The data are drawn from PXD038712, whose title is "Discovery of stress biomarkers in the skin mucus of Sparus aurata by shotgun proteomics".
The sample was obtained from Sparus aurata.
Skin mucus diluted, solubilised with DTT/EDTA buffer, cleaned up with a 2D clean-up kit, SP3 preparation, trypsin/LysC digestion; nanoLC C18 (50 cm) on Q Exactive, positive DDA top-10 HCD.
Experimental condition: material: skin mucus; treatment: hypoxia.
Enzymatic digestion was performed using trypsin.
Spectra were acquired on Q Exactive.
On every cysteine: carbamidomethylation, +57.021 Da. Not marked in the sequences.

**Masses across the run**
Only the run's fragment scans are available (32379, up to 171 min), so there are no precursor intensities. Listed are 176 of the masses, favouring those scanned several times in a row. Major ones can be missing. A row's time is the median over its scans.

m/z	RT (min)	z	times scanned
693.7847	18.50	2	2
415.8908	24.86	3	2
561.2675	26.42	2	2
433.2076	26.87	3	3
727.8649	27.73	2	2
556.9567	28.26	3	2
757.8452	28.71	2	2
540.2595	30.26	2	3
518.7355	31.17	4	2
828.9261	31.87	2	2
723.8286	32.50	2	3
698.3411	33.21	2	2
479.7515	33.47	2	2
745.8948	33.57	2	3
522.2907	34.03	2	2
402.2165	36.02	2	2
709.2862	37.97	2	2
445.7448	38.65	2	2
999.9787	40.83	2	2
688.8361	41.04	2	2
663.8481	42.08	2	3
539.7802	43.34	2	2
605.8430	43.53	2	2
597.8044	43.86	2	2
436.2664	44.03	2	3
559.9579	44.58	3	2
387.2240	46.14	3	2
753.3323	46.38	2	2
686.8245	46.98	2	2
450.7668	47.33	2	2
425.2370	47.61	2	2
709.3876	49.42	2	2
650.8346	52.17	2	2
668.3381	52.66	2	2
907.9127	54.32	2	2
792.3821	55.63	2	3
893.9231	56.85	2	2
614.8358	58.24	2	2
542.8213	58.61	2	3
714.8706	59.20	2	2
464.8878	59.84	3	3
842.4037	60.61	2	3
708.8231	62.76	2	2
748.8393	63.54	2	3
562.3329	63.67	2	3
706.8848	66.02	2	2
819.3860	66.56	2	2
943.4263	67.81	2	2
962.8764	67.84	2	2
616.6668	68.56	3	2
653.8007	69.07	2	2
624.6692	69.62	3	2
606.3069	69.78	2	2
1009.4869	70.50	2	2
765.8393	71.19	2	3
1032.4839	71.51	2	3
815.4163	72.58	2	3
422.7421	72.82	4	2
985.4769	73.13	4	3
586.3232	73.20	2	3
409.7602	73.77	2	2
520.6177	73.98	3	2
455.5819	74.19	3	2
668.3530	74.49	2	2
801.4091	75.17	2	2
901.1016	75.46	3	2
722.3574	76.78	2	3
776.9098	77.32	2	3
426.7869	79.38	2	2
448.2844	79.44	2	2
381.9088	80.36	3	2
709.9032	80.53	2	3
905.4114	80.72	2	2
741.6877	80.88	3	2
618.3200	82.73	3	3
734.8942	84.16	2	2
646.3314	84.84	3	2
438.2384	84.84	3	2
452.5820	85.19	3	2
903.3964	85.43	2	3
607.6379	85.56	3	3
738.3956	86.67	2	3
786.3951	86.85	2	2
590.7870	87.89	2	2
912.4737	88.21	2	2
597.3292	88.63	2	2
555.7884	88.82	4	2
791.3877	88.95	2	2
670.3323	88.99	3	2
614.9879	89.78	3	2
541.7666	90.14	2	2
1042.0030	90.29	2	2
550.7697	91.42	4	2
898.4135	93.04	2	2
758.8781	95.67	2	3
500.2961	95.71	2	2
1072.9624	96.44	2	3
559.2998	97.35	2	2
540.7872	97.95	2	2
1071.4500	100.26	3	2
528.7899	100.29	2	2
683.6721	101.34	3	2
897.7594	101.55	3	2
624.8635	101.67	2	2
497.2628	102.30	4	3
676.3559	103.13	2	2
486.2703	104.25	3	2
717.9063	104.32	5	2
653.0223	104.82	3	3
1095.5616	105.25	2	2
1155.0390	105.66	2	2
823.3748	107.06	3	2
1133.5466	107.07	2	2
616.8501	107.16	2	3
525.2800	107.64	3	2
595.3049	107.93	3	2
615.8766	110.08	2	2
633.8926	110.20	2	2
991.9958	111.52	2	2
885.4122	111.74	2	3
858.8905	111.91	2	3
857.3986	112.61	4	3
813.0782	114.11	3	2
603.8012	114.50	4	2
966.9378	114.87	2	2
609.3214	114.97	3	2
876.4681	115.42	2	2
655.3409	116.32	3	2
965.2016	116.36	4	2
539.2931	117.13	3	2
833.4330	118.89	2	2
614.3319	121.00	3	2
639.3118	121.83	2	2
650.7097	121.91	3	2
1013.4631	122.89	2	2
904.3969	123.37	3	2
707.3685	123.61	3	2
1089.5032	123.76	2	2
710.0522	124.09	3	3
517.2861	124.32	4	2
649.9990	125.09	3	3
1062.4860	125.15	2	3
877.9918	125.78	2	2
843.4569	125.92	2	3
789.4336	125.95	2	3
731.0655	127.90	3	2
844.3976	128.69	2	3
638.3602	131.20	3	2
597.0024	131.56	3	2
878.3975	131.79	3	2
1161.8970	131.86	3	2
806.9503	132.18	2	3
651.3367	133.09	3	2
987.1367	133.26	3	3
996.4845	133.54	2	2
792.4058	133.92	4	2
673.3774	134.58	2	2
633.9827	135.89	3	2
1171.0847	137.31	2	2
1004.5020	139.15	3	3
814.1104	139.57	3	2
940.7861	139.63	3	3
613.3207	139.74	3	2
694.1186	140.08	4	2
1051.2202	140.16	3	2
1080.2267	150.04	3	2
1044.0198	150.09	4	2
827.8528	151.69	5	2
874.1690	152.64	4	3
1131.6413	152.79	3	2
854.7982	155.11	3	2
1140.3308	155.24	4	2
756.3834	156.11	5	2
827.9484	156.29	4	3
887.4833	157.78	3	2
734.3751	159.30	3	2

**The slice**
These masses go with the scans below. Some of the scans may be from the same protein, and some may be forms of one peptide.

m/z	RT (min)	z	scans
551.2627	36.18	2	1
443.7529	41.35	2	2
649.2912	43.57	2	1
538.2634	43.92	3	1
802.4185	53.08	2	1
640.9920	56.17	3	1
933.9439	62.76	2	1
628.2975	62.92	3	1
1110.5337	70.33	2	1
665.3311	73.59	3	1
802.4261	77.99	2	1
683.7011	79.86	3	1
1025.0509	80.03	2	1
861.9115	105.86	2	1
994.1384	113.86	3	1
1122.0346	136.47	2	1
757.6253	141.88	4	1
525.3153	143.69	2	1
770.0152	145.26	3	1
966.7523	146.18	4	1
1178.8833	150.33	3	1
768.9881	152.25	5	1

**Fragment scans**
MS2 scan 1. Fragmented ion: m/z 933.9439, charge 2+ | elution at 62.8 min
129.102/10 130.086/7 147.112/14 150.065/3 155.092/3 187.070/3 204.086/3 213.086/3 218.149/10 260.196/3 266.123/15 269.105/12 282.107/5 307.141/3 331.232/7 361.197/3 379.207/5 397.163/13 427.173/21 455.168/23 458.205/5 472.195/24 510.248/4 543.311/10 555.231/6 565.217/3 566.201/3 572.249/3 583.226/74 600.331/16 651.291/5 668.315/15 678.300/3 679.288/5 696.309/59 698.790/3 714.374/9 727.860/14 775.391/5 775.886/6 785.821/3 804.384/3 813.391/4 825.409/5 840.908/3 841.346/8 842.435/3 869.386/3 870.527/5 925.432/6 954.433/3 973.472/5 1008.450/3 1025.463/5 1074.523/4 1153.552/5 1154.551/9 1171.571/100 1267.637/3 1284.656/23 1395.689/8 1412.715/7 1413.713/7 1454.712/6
Likeliest peptide: GEMHQIPTMQNGPDLAK [confident, 99%]
Peak labels: y(11) = 1171.57; b(5) = 583.23; b(6) = 696.31; b(4) = 455.17; y(12) = 1284.66; a(4) = 427.17; y(6) = 600.33; a(6) = 668.32; HQ internal = 266.12; y(1) = 147.11; MHQ internal = 397.16; MH internal = 269.11; y(1)-H2O = 129.10; y(2) = 218.15; y(5) = 543.31; y(11)-NH3 = 1154.55; y(7) = 714.37; y(13)-NH3 = 1395.69; y(13) M+1 = 1413.71; y(1)-NH3 = 130.09; y(13) = 1412.72; y(3) = 331.23; a(5) = 555.23; parent-NH3(2+) = 925.43; y(14)(2+) M+1 = 775.89; y(9) = 973.47; y(14)(2+) = 775.39; HQI internal = 379.21; b(6)-NH3 = 679.29; PTMQ internal = 458.21; y(8)-NH3 = 825.41; y(11)-H2O = 1153.55; y(10) = 1074.52; MHQI internal = 510.25; b(2) = 187.07; PD internal = 213.09; b(6)-H2O = 678.30; b(5)-NH3 = 566.20; y(15)(2+) = 840.91; y(12)-NH3 = 1267.64; y(8) = 842.44; PTMQN internal = 572.25; b(5)-H2O = 565.22

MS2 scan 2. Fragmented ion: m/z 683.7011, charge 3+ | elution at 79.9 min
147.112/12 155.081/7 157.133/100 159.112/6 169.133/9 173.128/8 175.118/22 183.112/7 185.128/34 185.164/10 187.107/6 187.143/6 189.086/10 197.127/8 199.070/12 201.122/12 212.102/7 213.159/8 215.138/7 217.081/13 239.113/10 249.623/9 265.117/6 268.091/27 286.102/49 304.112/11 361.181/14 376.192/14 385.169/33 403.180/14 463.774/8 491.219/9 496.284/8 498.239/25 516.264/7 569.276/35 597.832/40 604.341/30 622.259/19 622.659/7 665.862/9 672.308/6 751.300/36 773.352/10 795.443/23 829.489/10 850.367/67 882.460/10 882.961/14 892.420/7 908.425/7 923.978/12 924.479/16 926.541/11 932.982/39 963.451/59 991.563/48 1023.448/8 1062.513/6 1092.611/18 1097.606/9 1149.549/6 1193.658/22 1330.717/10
Likeliest peptide: AITGFQTHTTPVLLAHGER [confident, 99%]
Peak labels: a(2) = 157.13; y(9) = 991.56; y(17)(2+) = 932.98; y(5) = 569.28; b(2) = 185.13; y(4) = 498.24; y(7) = 795.44; y(1) = 175.12; y(11) = 1193.66; y(10) = 1092.61; y(17)-H2O(2+) M+1 = 924.48; y(16)(2+) M+1 = 882.96; y(3) = 361.18; y(17)-H2O(2+) = 923.98; y(12) = 1330.72; y(16)(2+) = 882.46; y(12)(2+) = 665.86; y(4)(2+) = 249.62; y(9)(2+) = 496.28

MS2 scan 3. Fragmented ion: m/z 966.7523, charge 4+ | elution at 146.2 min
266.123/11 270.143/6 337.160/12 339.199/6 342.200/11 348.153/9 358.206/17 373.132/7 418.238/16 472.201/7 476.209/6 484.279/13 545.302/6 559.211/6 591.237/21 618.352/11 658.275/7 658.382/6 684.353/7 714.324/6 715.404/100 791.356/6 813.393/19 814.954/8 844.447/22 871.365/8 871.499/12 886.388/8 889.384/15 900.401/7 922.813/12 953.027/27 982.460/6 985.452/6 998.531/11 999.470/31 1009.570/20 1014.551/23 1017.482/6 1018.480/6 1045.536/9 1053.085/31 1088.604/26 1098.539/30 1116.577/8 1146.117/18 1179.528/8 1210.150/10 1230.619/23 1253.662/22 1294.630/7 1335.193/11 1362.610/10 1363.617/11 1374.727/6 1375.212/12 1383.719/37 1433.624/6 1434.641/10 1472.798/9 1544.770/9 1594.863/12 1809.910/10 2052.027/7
Likeliest peptide: LVEVDQEWVPYSQDASLYLRPTFIGIEPSLGVSR [confident, 99%]
Peak labels: y(7) = 715.40; y(25)(2+) = 1383.72; y(19)(2+) = 1053.09; b(8) = 999.47; b(9) = 1098.54; y(17)(2+) = 953.03; y(20)(2+) = 1088.60; y(10) = 1014.55; y(8) = 844.45; y(23)(2+) = 1253.66; PYSQD internal = 591.24; y(18)(2+) = 1009.57; b(7) = 813.39; y(21)(2+) = 1146.12; y(7)(2+) = 358.21; y(4) = 418.24; y(25)(3+) = 922.81; y(16)(2+) = 871.50; y(25)-NH3(2+) = 1375.21; y(24)(2+) = 1335.19; b(3) = 342.20; y(6) = 618.35; y(22)(2+) = 1210.15; y(14) = 1472.80; PYS internal = 348.15; y(15)(2+) = 814.95; EVDQ internal = 472.20; DQE internal = 373.13; b(6) = 684.35; PYSQ internal = 476.21; DQEW internal = 559.21

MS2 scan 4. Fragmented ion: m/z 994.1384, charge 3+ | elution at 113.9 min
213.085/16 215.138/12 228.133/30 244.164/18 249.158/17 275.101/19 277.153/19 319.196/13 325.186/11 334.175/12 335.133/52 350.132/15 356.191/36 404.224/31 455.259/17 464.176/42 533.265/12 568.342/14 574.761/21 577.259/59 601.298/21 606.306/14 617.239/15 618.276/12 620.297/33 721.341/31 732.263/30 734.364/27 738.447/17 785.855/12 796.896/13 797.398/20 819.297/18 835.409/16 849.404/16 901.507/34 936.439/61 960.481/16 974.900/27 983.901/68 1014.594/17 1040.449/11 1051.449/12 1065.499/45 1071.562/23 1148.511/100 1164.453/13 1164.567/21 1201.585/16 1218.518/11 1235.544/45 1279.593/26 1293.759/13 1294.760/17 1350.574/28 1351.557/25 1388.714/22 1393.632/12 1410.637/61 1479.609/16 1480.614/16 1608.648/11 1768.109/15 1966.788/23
Likeliest peptide: VQQVLGLYIPSSSEEDSPDSQTSETQR [confident, 99%]
Peak labels: y(10) = 1148.51; y(18)(2+) = 983.90; y(8) = 936.44; y(11) = 1235.54; b(3) = 356.19; b(8) = 901.51; y(5) = 620.30; y(3) = 404.22; y(6) = 721.34; b(2) = 228.13; y(12) = 1350.57; y(18)-H2O(2+) = 974.90; y(18) = 1966.79; y(10)(2+) = 574.76; LY internal = 277.15; b(7) = 738.45; LY-CO internal = 249.16; b(4) = 455.26; b(9) = 1014.59; y(7) = 849.40; PD internal = 213.09; y(13) M+1 = 1480.61; y(13) = 1479.61; PSSSEE internal = 617.24; b(5) = 568.34; y(4) = 533.27; GLY internal = 334.18; y(9) = 1051.45; y(11)(2+) = 618.28; y(19)(2+) = 1040.45; y(14) = 1608.65; y(11)-NH3 = 1218.52

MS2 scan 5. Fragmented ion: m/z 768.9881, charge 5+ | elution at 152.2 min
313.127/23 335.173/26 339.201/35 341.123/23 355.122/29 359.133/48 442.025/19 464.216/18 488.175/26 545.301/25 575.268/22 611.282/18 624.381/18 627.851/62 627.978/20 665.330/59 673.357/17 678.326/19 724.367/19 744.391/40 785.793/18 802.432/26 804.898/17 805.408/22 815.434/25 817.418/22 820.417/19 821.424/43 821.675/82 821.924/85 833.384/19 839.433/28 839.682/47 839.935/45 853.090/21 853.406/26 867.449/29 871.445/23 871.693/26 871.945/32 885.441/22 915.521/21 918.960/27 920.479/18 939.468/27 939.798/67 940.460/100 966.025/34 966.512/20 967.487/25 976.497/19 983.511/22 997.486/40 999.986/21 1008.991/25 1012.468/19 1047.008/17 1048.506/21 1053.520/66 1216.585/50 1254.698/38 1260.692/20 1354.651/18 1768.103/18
Likeliest peptide: DGWEAPQIKPFQNLSLHPASSALHYSIELFEGMK [probable, 90%]
Peak labels: y(17)(2+) = 940.46; y(25)(3+) M+1 = 939.80; y(9) = 1053.52; y(10) = 1216.59; b(3) = 359.13; PQI internal = 339.20; y(25)(3+) = 939.47; y(3) = 335.17; b(4) = 488.18; y(7) = 853.41; y(18)(2+) = 1008.99; b(3)-H2O = 341.12; y(18)-H2O(2+) = 999.99; y(6) = 724.37; y(4) = 464.22; y(5) = 611.28

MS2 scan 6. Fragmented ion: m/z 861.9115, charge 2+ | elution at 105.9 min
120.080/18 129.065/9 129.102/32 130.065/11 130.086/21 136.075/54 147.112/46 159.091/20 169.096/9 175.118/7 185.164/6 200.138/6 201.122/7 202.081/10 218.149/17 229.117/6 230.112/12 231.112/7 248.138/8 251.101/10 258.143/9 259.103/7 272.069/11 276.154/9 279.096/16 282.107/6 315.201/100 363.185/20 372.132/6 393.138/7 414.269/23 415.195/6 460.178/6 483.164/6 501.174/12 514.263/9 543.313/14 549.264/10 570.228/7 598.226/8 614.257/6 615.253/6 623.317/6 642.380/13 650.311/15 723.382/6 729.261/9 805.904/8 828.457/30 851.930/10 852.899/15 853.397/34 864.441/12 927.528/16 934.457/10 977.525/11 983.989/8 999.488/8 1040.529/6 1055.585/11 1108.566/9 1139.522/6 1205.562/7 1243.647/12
Likeliest peptide: QFSDHMLTITWSEK [confident, 99%]
Peak labels: y(1) = 147.11; parent-NH3(2+) = 853.40; y(1)-H2O = 129.10; y(1)-NH3 = 130.09; imm(W) = 159.09; y(3) = 363.19; imm(F) = 120.08; parent-H2O(2+) = 852.90; y(5) = 650.31; y(7) = 864.44; y(8) = 977.53; y(4) = 549.26; y(2) = 276.15; y(9) = 1108.57; y(2)-H2O = 258.14; b(6)-NH3 = 729.26; b(5)-NH3 = 598.23; a(2) = 248.14; b(2)-NH3 = 259.10; y(10)(2+) = 623.32; b(5) = 615.25; b(4)-H2O = 460.18
Likely co-fragmented peptide: YDNSGMQVWVEVPAK (2+), giving y(2) = 218.15; b(2) = 279.10; y(3) = 315.20; b(3) = 393.14; y(4) = 414.27; y(5) = 543.31; y(6) = 642.38; y(7) = 828.46; y(8) = 927.53; y(9) = 1055.59; y(11) = 1243.65

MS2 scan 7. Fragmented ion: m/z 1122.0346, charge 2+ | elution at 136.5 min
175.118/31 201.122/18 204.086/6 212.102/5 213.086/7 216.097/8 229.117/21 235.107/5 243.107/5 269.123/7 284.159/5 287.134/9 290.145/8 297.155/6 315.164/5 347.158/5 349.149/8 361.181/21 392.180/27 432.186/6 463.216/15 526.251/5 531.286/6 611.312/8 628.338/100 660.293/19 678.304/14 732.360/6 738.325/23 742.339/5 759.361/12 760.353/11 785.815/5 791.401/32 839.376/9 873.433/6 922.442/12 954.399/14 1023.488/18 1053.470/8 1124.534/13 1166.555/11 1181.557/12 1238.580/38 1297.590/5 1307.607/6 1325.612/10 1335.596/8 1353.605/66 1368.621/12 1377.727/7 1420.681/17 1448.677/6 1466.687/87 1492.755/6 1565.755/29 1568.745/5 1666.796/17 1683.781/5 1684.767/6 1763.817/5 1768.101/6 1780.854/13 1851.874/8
Likeliest peptide: LTSMQNSLAMLVDTPDYSEK [probable, 90%]
Peak labels: y(6) = 738.33; y(8) = 954.40; y(12) = 1368.62; y(10) = 1166.56; y(7) = 839.38; y(9) = 1053.47; y(13)-H2O(2+) = 732.36; b(3)-H2O = 284.16; y(11) = 1297.59; y(4) = 526.25; y(14) = 1568.75

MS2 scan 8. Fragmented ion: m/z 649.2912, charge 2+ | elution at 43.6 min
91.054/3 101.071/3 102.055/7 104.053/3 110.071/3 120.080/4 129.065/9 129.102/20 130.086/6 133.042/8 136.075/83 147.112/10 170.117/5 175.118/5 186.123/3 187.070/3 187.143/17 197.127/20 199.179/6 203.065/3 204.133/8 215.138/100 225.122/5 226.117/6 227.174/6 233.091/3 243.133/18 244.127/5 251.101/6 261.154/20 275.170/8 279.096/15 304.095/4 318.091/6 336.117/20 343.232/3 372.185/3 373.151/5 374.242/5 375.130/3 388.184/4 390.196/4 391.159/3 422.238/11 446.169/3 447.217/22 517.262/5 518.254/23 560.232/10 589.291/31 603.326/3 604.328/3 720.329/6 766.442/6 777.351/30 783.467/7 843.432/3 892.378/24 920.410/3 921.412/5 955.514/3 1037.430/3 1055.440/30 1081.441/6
Likeliest peptide: EIYDGMAAGENK [confident, 99%]
Peak labels: a(2) = 215.14; imm(Y) = 136.08; y(6) = 589.29; y(10) = 1055.44; y(8) = 777.35; y(9) = 892.38; y(5) = 518.25; y(4) = 447.22; y(1)-H2O = 129.10; y(2) = 261.15; YDG internal = 336.12; b(2) = 243.13; YD internal = 279.10; b(5)-H2O = 560.23; y(1) = 147.11; AG internal = 129.07; a(1) = 102.06; y(7) = 720.33; YD-CO internal = 251.10; y(1)-NH3 = 130.09; b(2)-H2O = 225.12; y(2)-NH3 = 244.13; DGM internal = 304.10; b(3)-H2O = 388.18; y(3) = 390.20; imm(M) = 104.05; AG-CO internal = 101.07; y(3)-H2O = 372.19; DGMA internal = 375.13; GE internal = 187.07

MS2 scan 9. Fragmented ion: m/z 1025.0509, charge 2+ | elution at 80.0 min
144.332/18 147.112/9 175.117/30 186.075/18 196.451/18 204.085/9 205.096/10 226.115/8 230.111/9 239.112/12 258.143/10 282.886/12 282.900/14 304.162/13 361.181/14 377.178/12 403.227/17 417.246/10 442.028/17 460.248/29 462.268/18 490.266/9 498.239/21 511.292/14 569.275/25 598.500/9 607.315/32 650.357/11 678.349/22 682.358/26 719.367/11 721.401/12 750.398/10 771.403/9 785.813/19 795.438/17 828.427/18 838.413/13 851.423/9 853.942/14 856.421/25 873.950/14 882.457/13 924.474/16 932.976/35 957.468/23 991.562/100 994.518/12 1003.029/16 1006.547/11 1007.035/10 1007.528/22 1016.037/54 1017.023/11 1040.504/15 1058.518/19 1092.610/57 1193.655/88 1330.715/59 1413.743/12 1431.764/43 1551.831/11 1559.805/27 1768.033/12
The same neutral mass as scan 2, at another charge and at about the same time. The peaks in common include scan 2's y(5), y(7), y(9), y(10), y(11), y(12), y(16)(2+) and y(17)(2+).
Likeliest peptide: AITGFQTHTTPVLLAHGER [confident, 99%]
Peak labels: y(9) = 991.56; y(11) = 1193.66; y(12) = 1330.72; y(10) = 1092.61; parent-H2O(2+) = 1016.04; y(13) = 1431.76; y(17)(2+) = 932.98; y(1) = 175.12; y(14) = 1559.81; y(6) = 682.36; b(8) = 856.42; y(5) = 569.28; b(9) = 957.47; y(4) = 498.24; b(10) = 1058.52; a(8) = 828.43; a(5) = 462.27; y(7) = 795.44; y(17)-NH3(2+) = 924.47; b(10)-H2O = 1040.50; y(15)(2+) = 853.94; y(3) = 361.18; y(16)-NH3(2+) = 873.95; b(8)-H2O = 838.41; y(16)(2+) = 882.46; y(2) = 304.16; y(13)-H2O = 1413.74; TH internal = 239.11; FQT internal = 377.18; b(7) = 719.37; b(15) = 1551.83; GF internal = 205.10; y(14)-H2O(2+) = 771.40; QT internal = 230.11; b(5) = 490.27

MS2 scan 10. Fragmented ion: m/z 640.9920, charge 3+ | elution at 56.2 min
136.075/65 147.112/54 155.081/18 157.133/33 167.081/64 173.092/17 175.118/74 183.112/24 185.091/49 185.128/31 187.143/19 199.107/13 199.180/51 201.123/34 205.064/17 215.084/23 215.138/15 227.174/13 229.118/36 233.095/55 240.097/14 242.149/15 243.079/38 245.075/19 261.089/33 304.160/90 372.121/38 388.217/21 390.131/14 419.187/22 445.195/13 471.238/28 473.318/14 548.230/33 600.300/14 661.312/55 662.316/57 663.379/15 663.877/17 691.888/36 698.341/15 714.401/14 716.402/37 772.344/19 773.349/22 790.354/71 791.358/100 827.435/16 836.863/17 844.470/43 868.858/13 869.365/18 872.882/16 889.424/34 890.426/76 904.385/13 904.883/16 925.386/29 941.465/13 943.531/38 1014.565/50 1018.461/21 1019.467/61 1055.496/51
Likeliest peptide: M[+15.9949]GGNYGPTIAVQNEAVKR [confident, 99%]
Peak labels: y(1) = 175.12; imm(Y) = 136.08; y(9) = 1014.57; y(8) = 943.53; y(6) = 716.40; y(13)(2+) = 691.89; y(12)(2+) M+1 = 663.88; b(2) = 205.06; y(7)-NH3 = 827.44; y(12)(2+) = 663.38; y(4) = 473.32
Likely co-fragmented peptide: EMEVELEDER (2+), giving b(2) = 261.09; y(2) = 304.16; b(3) = 390.13; y(3) = 419.19; y(4) = 548.23; y(5) = 661.31; y(6) = 790.35; y(7) = 889.42; y(8) = 1018.46

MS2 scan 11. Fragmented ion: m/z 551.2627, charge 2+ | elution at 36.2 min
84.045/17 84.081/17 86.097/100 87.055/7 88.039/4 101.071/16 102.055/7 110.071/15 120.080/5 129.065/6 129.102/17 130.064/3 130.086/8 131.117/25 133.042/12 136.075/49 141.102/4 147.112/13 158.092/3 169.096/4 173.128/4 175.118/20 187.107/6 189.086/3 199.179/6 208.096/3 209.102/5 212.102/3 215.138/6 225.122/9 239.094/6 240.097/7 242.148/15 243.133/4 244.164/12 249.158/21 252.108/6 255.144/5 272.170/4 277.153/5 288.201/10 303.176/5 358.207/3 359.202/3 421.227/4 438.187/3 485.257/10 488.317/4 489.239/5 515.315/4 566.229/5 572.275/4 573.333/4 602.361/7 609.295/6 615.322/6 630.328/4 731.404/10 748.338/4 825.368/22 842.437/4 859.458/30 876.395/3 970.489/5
Likeliest peptide: YLSESYSPR [confident, 99%]
Peak labels: imm(L/I) = 86.10; imm(Y) = 136.08; y(7) = 825.37; a(2) = 249.16; y(1) = 175.12; imm(E-H2O) = 84.05; imm(E) = 102.06; y(5) = 609.30; b(2) = 277.15; y(2)-NH3 = 255.14; y(2) = 272.17; y(3) = 359.20; y(1)-NH3 = 158.09

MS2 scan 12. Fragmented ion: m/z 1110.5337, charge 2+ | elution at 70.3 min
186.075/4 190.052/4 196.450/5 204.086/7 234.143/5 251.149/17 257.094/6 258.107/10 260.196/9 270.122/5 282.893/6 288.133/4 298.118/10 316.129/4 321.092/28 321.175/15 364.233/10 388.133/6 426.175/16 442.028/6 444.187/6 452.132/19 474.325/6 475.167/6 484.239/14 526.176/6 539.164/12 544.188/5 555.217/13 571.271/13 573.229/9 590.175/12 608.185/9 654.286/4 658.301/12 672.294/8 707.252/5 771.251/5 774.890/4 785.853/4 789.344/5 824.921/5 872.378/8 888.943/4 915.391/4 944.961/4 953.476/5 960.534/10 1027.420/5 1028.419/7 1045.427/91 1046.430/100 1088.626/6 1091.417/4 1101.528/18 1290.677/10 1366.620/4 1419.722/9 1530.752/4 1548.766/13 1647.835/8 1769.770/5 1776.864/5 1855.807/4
Likeliest peptide: EWQEVEESDKTQQETLLK [confident, 99%]
Peak labels: parent-H2O(2+) = 1101.53; b(3)-H2O = 426.18; b(4)-H2O = 555.22; y(13) = 1548.77; y(11) = 1290.68; y(8) = 960.53; b(2)-H2O = 298.12; y(2) = 260.20; b(4) = 573.23; y(12) = 1419.72; b(5) = 672.29; y(14) = 1647.84; b(3) = 444.19; y(9) = 1088.63; y(4) = 474.33; y(15) = 1776.86; a(2) = 288.13; y(15)(2+) = 888.94; b(2) = 316.13; y(13)-H2O = 1530.75; b(5)-H2O = 654.29; b(15)-H2O(2+) = 915.39; y(13)(2+) = 774.89

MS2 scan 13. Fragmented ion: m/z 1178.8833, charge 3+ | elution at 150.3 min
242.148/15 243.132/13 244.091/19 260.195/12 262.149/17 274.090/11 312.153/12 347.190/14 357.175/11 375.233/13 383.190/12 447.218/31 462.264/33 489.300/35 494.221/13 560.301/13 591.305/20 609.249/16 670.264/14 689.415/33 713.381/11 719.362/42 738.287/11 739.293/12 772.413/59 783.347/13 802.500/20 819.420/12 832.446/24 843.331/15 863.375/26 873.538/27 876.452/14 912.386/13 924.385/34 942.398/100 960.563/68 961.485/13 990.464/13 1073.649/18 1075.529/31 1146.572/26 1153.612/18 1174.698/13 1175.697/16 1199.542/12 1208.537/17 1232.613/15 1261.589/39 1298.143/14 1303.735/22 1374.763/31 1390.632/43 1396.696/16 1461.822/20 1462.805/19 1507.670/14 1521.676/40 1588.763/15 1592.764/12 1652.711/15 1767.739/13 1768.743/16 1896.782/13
Likeliest peptide: not identified

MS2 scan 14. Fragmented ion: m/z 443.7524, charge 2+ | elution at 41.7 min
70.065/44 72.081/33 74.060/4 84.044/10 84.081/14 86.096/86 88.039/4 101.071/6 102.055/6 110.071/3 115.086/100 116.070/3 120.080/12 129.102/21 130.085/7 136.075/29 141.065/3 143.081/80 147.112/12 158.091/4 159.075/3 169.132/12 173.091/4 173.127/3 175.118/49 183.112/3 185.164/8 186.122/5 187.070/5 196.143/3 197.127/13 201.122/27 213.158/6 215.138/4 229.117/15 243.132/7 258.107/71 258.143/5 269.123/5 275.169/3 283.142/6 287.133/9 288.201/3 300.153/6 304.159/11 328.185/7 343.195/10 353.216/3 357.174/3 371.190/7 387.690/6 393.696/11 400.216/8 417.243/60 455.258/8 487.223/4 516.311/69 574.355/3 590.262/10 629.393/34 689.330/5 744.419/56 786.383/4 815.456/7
Likeliest peptide: AADLVIER [confident, 99%]
Peak labels: a(2) = 115.09; imm(L/I) = 86.10; b(2) = 143.08; b(3) = 258.11; y(4) = 516.31; y(3) = 417.24; y(6) = 744.42; y(1) = 175.12; y(5) = 629.39; imm(V) = 72.08; DL-CO internal = 201.12; DL internal = 229.12; y(2) = 304.16; a(4) = 343.20; imm(E-H2O) = 84.04; y(2)-NH3 = 287.13; LV-CO internal = 185.16; y(3)-NH3 = 400.22; IE internal = 243.13; y(7) = 815.46; b(4) = 371.19; DLV internal = 328.19; imm(E) = 102.06; ADL internal = 300.15; LV internal = 213.16; AD internal = 187.07; IE-CO internal = 215.14; y(1)-NH3 = 158.09; imm(D) = 88.04; AD-CO internal = 159.08

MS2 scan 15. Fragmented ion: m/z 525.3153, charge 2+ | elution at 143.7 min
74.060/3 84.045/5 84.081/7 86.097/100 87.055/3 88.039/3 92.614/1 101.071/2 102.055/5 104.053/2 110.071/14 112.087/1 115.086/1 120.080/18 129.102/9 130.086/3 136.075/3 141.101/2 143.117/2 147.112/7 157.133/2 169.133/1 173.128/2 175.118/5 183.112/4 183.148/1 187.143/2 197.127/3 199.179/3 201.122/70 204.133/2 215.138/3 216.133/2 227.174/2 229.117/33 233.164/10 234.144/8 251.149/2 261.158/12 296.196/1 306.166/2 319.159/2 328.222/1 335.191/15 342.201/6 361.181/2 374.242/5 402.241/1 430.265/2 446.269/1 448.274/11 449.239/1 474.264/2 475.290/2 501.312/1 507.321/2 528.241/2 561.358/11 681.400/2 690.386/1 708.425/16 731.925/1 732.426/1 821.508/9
Likeliest peptide: DLLFILTSK [confident, 99%]
Peak labels: imm(L/I) = 86.10; a(2) = 201.12; b(2) = 229.12; imm(F) = 120.08; y(6) = 708.43; y(3) = 335.19; LF internal = 261.16; y(4) = 448.27; y(5) = 561.36; LF-CO internal = 233.16; y(7) = 821.51; y(1)-H2O = 129.10; y(2) = 234.14; imm(K-NH3) = 84.08; y(1) = 147.11; b(3) = 342.20; LLF internal = 374.24; y(1)-NH3 = 130.09; LL-CO internal = 199.18; a(1) = 88.04; imm(T) = 74.06; LT-H2O internal = 197.13; LT internal = 215.14; LT-CO internal = 187.14; y(4)-H2O = 430.27; LL internal = 227.17; FILT internal = 475.29; y(2)-H2O = 216.13; ILT internal = 328.22

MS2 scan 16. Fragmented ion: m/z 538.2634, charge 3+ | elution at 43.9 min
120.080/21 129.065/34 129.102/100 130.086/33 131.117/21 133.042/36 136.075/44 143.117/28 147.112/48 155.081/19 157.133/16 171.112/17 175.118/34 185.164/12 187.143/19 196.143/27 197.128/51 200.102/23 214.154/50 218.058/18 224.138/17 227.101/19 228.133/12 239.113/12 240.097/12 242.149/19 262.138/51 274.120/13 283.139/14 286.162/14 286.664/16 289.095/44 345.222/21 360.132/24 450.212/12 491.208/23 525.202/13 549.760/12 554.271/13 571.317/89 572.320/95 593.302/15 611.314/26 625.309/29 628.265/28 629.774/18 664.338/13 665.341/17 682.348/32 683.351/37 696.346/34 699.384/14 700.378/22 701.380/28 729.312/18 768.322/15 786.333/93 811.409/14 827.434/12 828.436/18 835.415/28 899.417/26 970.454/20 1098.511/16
Likeliest peptide: QLLCGAAIGTHNDDK [confident, 99%]
Peak labels: y(1)-H2O = 129.10; y(7) = 786.33; y(2) = 262.14; a(2) = 214.15; y(1) = 147.11; CGA internal = 289.10; imm(C(cam)) = 133.04; b(7)-H2O = 696.35; y(1)-NH3 = 130.09; b(6)-H2O = 625.31; y(5) = 628.27; y(8) = 899.42; CGAA internal = 360.13; GAA internal = 200.10; y(4) = 491.21; y(9) = 970.45; b(2) = 242.15; y(6) = 729.31; y(12)(2+) = 629.77; b(2)-H2O = 224.14; y(11) = 1098.51; y(7)-H2O = 768.32; b(5)-H2O = 554.27; y(8)(2+) = 450.21; y(11)(2+) = 549.76; b(8) = 827.43

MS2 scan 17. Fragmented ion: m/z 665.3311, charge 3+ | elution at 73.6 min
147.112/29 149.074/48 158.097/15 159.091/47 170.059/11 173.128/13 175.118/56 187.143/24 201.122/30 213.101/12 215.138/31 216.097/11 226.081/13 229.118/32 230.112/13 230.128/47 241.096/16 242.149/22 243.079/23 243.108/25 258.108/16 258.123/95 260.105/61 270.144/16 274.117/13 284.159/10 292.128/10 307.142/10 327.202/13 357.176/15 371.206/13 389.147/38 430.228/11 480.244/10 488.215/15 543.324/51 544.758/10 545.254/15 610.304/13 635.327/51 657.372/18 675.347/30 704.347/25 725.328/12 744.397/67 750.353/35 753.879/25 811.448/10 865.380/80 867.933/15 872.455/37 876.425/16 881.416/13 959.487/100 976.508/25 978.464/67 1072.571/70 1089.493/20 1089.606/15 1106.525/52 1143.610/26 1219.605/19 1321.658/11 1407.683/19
Likeliest peptide: MQEVVSTLQIDDGSGMKR [probable, 90%]
Peak labels: y(8) = 865.38; y(9) = 978.46; b(2) = 260.11; y(1) = 175.12; y(10) = 1106.53; y(6) = 635.33; b(3) = 389.15; y(7) = 750.35; y(14)(2+) = 753.88; y(13)(2+) = 704.35; b(2)-NH3 = 243.08; y(10)-NH3 = 1089.49; y(11) = 1219.61; y(13) = 1407.68; b(4) = 488.22; y(16)(2+) = 867.93; QEV internal = 357.18; y(10)-NH3(2+) = 545.25; y(11)(2+) = 610.30; STLQ internal = 430.23; y(10)-H2O(2+) = 544.76

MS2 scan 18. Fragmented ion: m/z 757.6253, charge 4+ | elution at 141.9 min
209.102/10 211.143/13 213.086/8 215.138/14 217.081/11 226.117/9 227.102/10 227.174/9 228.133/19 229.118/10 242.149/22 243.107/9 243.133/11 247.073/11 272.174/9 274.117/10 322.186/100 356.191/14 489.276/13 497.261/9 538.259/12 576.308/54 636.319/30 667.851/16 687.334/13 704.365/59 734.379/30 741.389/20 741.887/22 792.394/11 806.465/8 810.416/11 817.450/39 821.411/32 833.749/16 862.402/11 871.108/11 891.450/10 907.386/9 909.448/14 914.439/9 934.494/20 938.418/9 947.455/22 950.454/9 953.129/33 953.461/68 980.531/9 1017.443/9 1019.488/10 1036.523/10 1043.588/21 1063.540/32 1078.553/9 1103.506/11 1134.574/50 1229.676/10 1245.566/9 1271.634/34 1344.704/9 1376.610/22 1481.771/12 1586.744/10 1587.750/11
Likeliest peptide: AVMDLNNRWFNGQPIHAELSPVTDFR [confident, 99%]
Peak labels: y(2) = 322.19; y(24)(3+) M+1 = 953.46; y(10) = 1134.57; y(11) = 1271.63; y(24)(3+) = 953.13; y(9) = 1063.54; y(7) = 821.41; y(11)(2+) = 636.32; y(6) = 734.38; b(16)(2+) = 947.46; y(13)(2+) M+1 = 741.89; y(8) = 934.49; y(13)(2+) = 741.39; y(23)(3+) = 909.45; y(4) = 538.26; y(13) = 1481.77; y(22)(3+) = 871.11; b(8) = 914.44

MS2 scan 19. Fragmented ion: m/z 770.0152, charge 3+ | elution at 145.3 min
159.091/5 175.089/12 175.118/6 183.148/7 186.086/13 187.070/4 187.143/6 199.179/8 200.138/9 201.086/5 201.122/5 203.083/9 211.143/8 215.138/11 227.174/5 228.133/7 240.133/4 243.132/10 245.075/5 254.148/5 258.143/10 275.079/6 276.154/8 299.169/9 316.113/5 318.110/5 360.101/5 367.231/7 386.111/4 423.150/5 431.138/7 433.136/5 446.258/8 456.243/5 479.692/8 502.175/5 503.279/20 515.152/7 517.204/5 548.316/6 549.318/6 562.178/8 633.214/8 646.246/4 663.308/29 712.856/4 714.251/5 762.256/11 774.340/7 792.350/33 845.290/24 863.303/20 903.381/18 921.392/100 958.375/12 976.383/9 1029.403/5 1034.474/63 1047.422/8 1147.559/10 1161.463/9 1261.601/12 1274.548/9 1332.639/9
Likeliest peptide: MADDEAETIANLIEECGGLEK [confident, 99%]
Peak labels: y(8) = 921.39; y(9) = 1034.47; y(7) = 792.35; y(6) = 663.31; b(8)-H2O = 845.29; b(8) = 863.30; y(5) = 503.28; y(8)-H2O = 903.38; AN internal = 186.09; a(2) = 175.09; y(11) = 1261.60; b(9)-H2O = 958.38; b(7) = 762.26; TI internal = 215.14; y(10) = 1147.56; IE internal = 243.13; y(2)-H2O = 258.14; NL-CO internal = 200.14; y(12) = 1332.64; b(9) = 976.38; b(2) = 203.08; b(11) = 1161.46; IAN internal = 299.17; b(12) = 1274.55; y(4) = 446.26; b(6) = 633.21; y(2) = 276.15; b(5) = 562.18; LI-CO internal = 199.18; b(10) = 1047.42; NL internal = 228.13; ADDE internal = 431.14; y(7)-H2O = 774.34; TI-CO internal = 187.14; CGG internal = 275.08; DEA internal = 316.11; DE internal = 245.08; b(4) = 433.14; EA internal = 201.09; b(3) = 318.11; LI internal = 227.17; DDE internal = 360.10; AD internal = 187.07

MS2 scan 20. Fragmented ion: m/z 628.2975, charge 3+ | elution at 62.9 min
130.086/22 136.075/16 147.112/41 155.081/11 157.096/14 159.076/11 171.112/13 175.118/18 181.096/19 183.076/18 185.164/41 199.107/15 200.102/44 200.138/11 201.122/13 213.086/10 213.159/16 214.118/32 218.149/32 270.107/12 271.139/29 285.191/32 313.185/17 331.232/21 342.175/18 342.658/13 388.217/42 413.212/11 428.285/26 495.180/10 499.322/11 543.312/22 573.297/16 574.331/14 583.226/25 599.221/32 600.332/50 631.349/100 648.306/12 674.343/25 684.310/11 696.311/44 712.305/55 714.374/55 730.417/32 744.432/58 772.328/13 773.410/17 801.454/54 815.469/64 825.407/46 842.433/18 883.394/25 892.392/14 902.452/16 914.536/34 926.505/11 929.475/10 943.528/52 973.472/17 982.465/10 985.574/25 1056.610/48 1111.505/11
Compared with scan 1, the neutral mass is about 16.00 Da heavier. Recurring here: that scan's y(1), y(2), y(3), y(5), y(6), y(7), y(8) and y(9). Moved by the same mass: scan 1's b(5) to 599.22, b(6) to 712.31.
Likeliest peptide: GEM[+15.9949]HQIPTMQNGPDLAK [confident, 98%]
Peak labels: b(6) = 712.31; y(7) = 714.37; y(6) = 600.33; y(8)-NH3 = 825.41; y(1) = 147.11; b(5) = 599.22; y(2) = 218.15; y(1)-NH3 = 130.09; y(5) = 543.31; y(3) = 331.23; y(8) = 842.43; y(9) = 973.47; b(8)-H2O = 892.39; y(2)-NH3 = 201.12; b(6)-CH4SO = 648.31; b(3)-CH4SO = 270.11; a(2) = 159.08; y(2)-H2O = 200.14; a(6) = 684.31
Likely co-fragmented peptide: VGGVQALGGTGALR (2+), giving b(2) = 157.10; y(1) = 175.12; b(3) = 214.12; b(4) = 313.19; y(6) = 574.33; y(7) = 631.35; y(8) = 744.43; y(9) = 815.47; y(10) = 943.53

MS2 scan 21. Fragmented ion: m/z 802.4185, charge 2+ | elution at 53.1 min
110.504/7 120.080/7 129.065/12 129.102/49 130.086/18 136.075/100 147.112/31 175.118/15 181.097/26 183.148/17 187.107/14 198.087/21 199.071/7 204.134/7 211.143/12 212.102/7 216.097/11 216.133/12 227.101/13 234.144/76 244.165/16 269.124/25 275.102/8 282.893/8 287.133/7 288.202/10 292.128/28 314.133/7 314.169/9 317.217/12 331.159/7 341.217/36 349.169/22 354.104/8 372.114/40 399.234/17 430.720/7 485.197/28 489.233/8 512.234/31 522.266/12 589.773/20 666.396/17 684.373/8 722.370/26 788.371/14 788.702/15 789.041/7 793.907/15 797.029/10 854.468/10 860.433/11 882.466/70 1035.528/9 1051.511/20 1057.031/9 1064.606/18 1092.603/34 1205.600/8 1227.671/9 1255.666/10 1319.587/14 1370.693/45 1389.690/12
Likeliest peptide: RLEPAVSEPIYDSK [confident, 99%]
Peak labels: imm(Y) = 136.08; y(2) = 234.14; b(8) = 882.47; y(1)-H2O = 129.10; b(12) = 1370.69; b(10) = 1092.60; y(1) = 147.11; y(4) = 512.23; y(6) = 722.37; y(3) = 349.17; y(1)-NH3 = 130.09; a(10) = 1064.61; b(6) = 666.40; PI-CO internal = 183.15; b(3) = 399.23; parent-NH3(2+) = 793.91; VS internal = 187.11; EP internal = 227.10; PI internal = 211.14; y(2)-H2O = 216.13; b(11) = 1255.67; a(8) = 854.47; a(11) = 1227.67; PIYD internal = 489.23; y(11) = 1205.60; SEP internal = 314.13; y(3)-H2O = 331.16

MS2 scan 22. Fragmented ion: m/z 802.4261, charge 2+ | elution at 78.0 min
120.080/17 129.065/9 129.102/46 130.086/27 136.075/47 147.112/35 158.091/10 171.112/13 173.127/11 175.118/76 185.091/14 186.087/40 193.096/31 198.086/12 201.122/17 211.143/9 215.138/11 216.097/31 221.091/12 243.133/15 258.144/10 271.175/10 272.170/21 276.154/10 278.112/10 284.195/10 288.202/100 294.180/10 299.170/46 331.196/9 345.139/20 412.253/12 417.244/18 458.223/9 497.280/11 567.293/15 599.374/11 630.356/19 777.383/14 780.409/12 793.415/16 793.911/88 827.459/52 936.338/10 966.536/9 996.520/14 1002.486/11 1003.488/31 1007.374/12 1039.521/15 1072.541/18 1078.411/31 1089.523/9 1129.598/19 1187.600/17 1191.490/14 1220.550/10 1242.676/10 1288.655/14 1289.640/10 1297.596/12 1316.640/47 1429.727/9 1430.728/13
Likeliest peptide: NTELYRPALEELR [confident, 99%]
Peak labels: y(2) = 288.20; parent-NH3(2+) = 793.91; y(1) = 175.12; y(7) = 827.46; imm(Y) = 136.08; b(11) = 1316.64; b(2) = 216.10; b(3) = 345.14; y(10)(2+) = 630.36; y(9)-NH3 = 1129.60; y(3) = 417.24; b(10) = 1187.60; parent-H2O(2+) = 793.42; EL internal = 243.13; b(6) = 777.38; a(11) = 1288.66; b(12) M+1 = 1430.73; b(2)-H2O = 198.09; EL-CO internal = 215.14; y(2)-NH3 = 271.18; y(1)-NH3 = 158.09; y(10)-NH3 = 1242.68; b(4) = 458.22; b(12) = 1429.73; y(8)-NH3 = 966.54

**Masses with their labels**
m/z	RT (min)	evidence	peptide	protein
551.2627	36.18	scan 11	YLSESYSPR	COG7
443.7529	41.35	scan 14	AADLVIER	BCAT2
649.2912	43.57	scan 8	EIYDGMAAGENK	PSMD2
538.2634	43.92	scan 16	QLLCGAAIGTHNDDK	IMPDH2
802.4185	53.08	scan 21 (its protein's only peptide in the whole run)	RLEPAVSEPIYDSK	NFKB1 (rests on one peptide)
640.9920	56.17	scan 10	M[+15.9949]GGNYGPTIAVQNEAVKR	BCAT2
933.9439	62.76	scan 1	GEMHQIPTMQNGPDLAK	BCAT2
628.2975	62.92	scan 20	GEM[+15.9949]HQIPTMQNGPDLAK	BCAT2
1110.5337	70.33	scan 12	EWQEVEESDKTQQETLLK	PSMD2
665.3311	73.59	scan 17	MQEVVSTLQIDDGSGMKR	DDB1
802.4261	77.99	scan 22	NTELYRPALEELR	PSMD2
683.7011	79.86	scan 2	AITGFQTHTTPVLLAHGER	PSMD2
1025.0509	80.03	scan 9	AITGFQTHTTPVLLAHGER	PSMD2
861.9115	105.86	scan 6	QFSDHMLTITWSEK	BCAT2
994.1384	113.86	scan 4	VQQVLGLYIPSSSEEDSPDSQTSETQR	TBC1D17
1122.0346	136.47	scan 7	LTSMQNSLAMLVDTPDYSEK	COG7
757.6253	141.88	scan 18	AVMDLNNRWFNGQPIHAELSPVTDFR	U2AF1
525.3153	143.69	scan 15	DLLFILTSK	DDB1
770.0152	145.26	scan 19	MADDEAETIANLIEECGGLEK	KPNA4
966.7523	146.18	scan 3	LVEVDQEWVPYSQDASLYLRPTFIGIEPSLGVSR	BCAT2
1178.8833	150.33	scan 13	unlabelled	-
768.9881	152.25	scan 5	DGWEAPQIKPFQNLSLHPASSALHYSIELFEGMK	BCAT2

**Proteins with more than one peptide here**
- Scans 1, 3, 5, 6, 10, 14 and 20: 6 peptides of Branched-chain-amino-acid aminotransferase (BCAT2, A0A671XCP9). These scans cover residues 31-38, 56-103, 148-181, 227-244 and 351-367 of its 390 residues.
- Scans 2, 8, 9, 12 and 22: 4 peptides of 26S proteasome non-ATPase regulatory subunit 2 (PSMD2, A0A671XJV0). These scans cover residues 63-75, 104-115, 165-182 and 859-877 of its 906 residues.
- Scans 7 and 11: 2 peptides of Conserved oligomeric Golgi complex subunit 7 (COG7, A0A671WGS4). These scans cover residues 153-172 and 499-507 of its 771 residues.
- Scans 15 and 17: 2 peptides of DNA damage-binding protein 1 (DDB1, A0A671TT62). These scans cover residues 75-83 and 1105-1122 of its 1140 residues.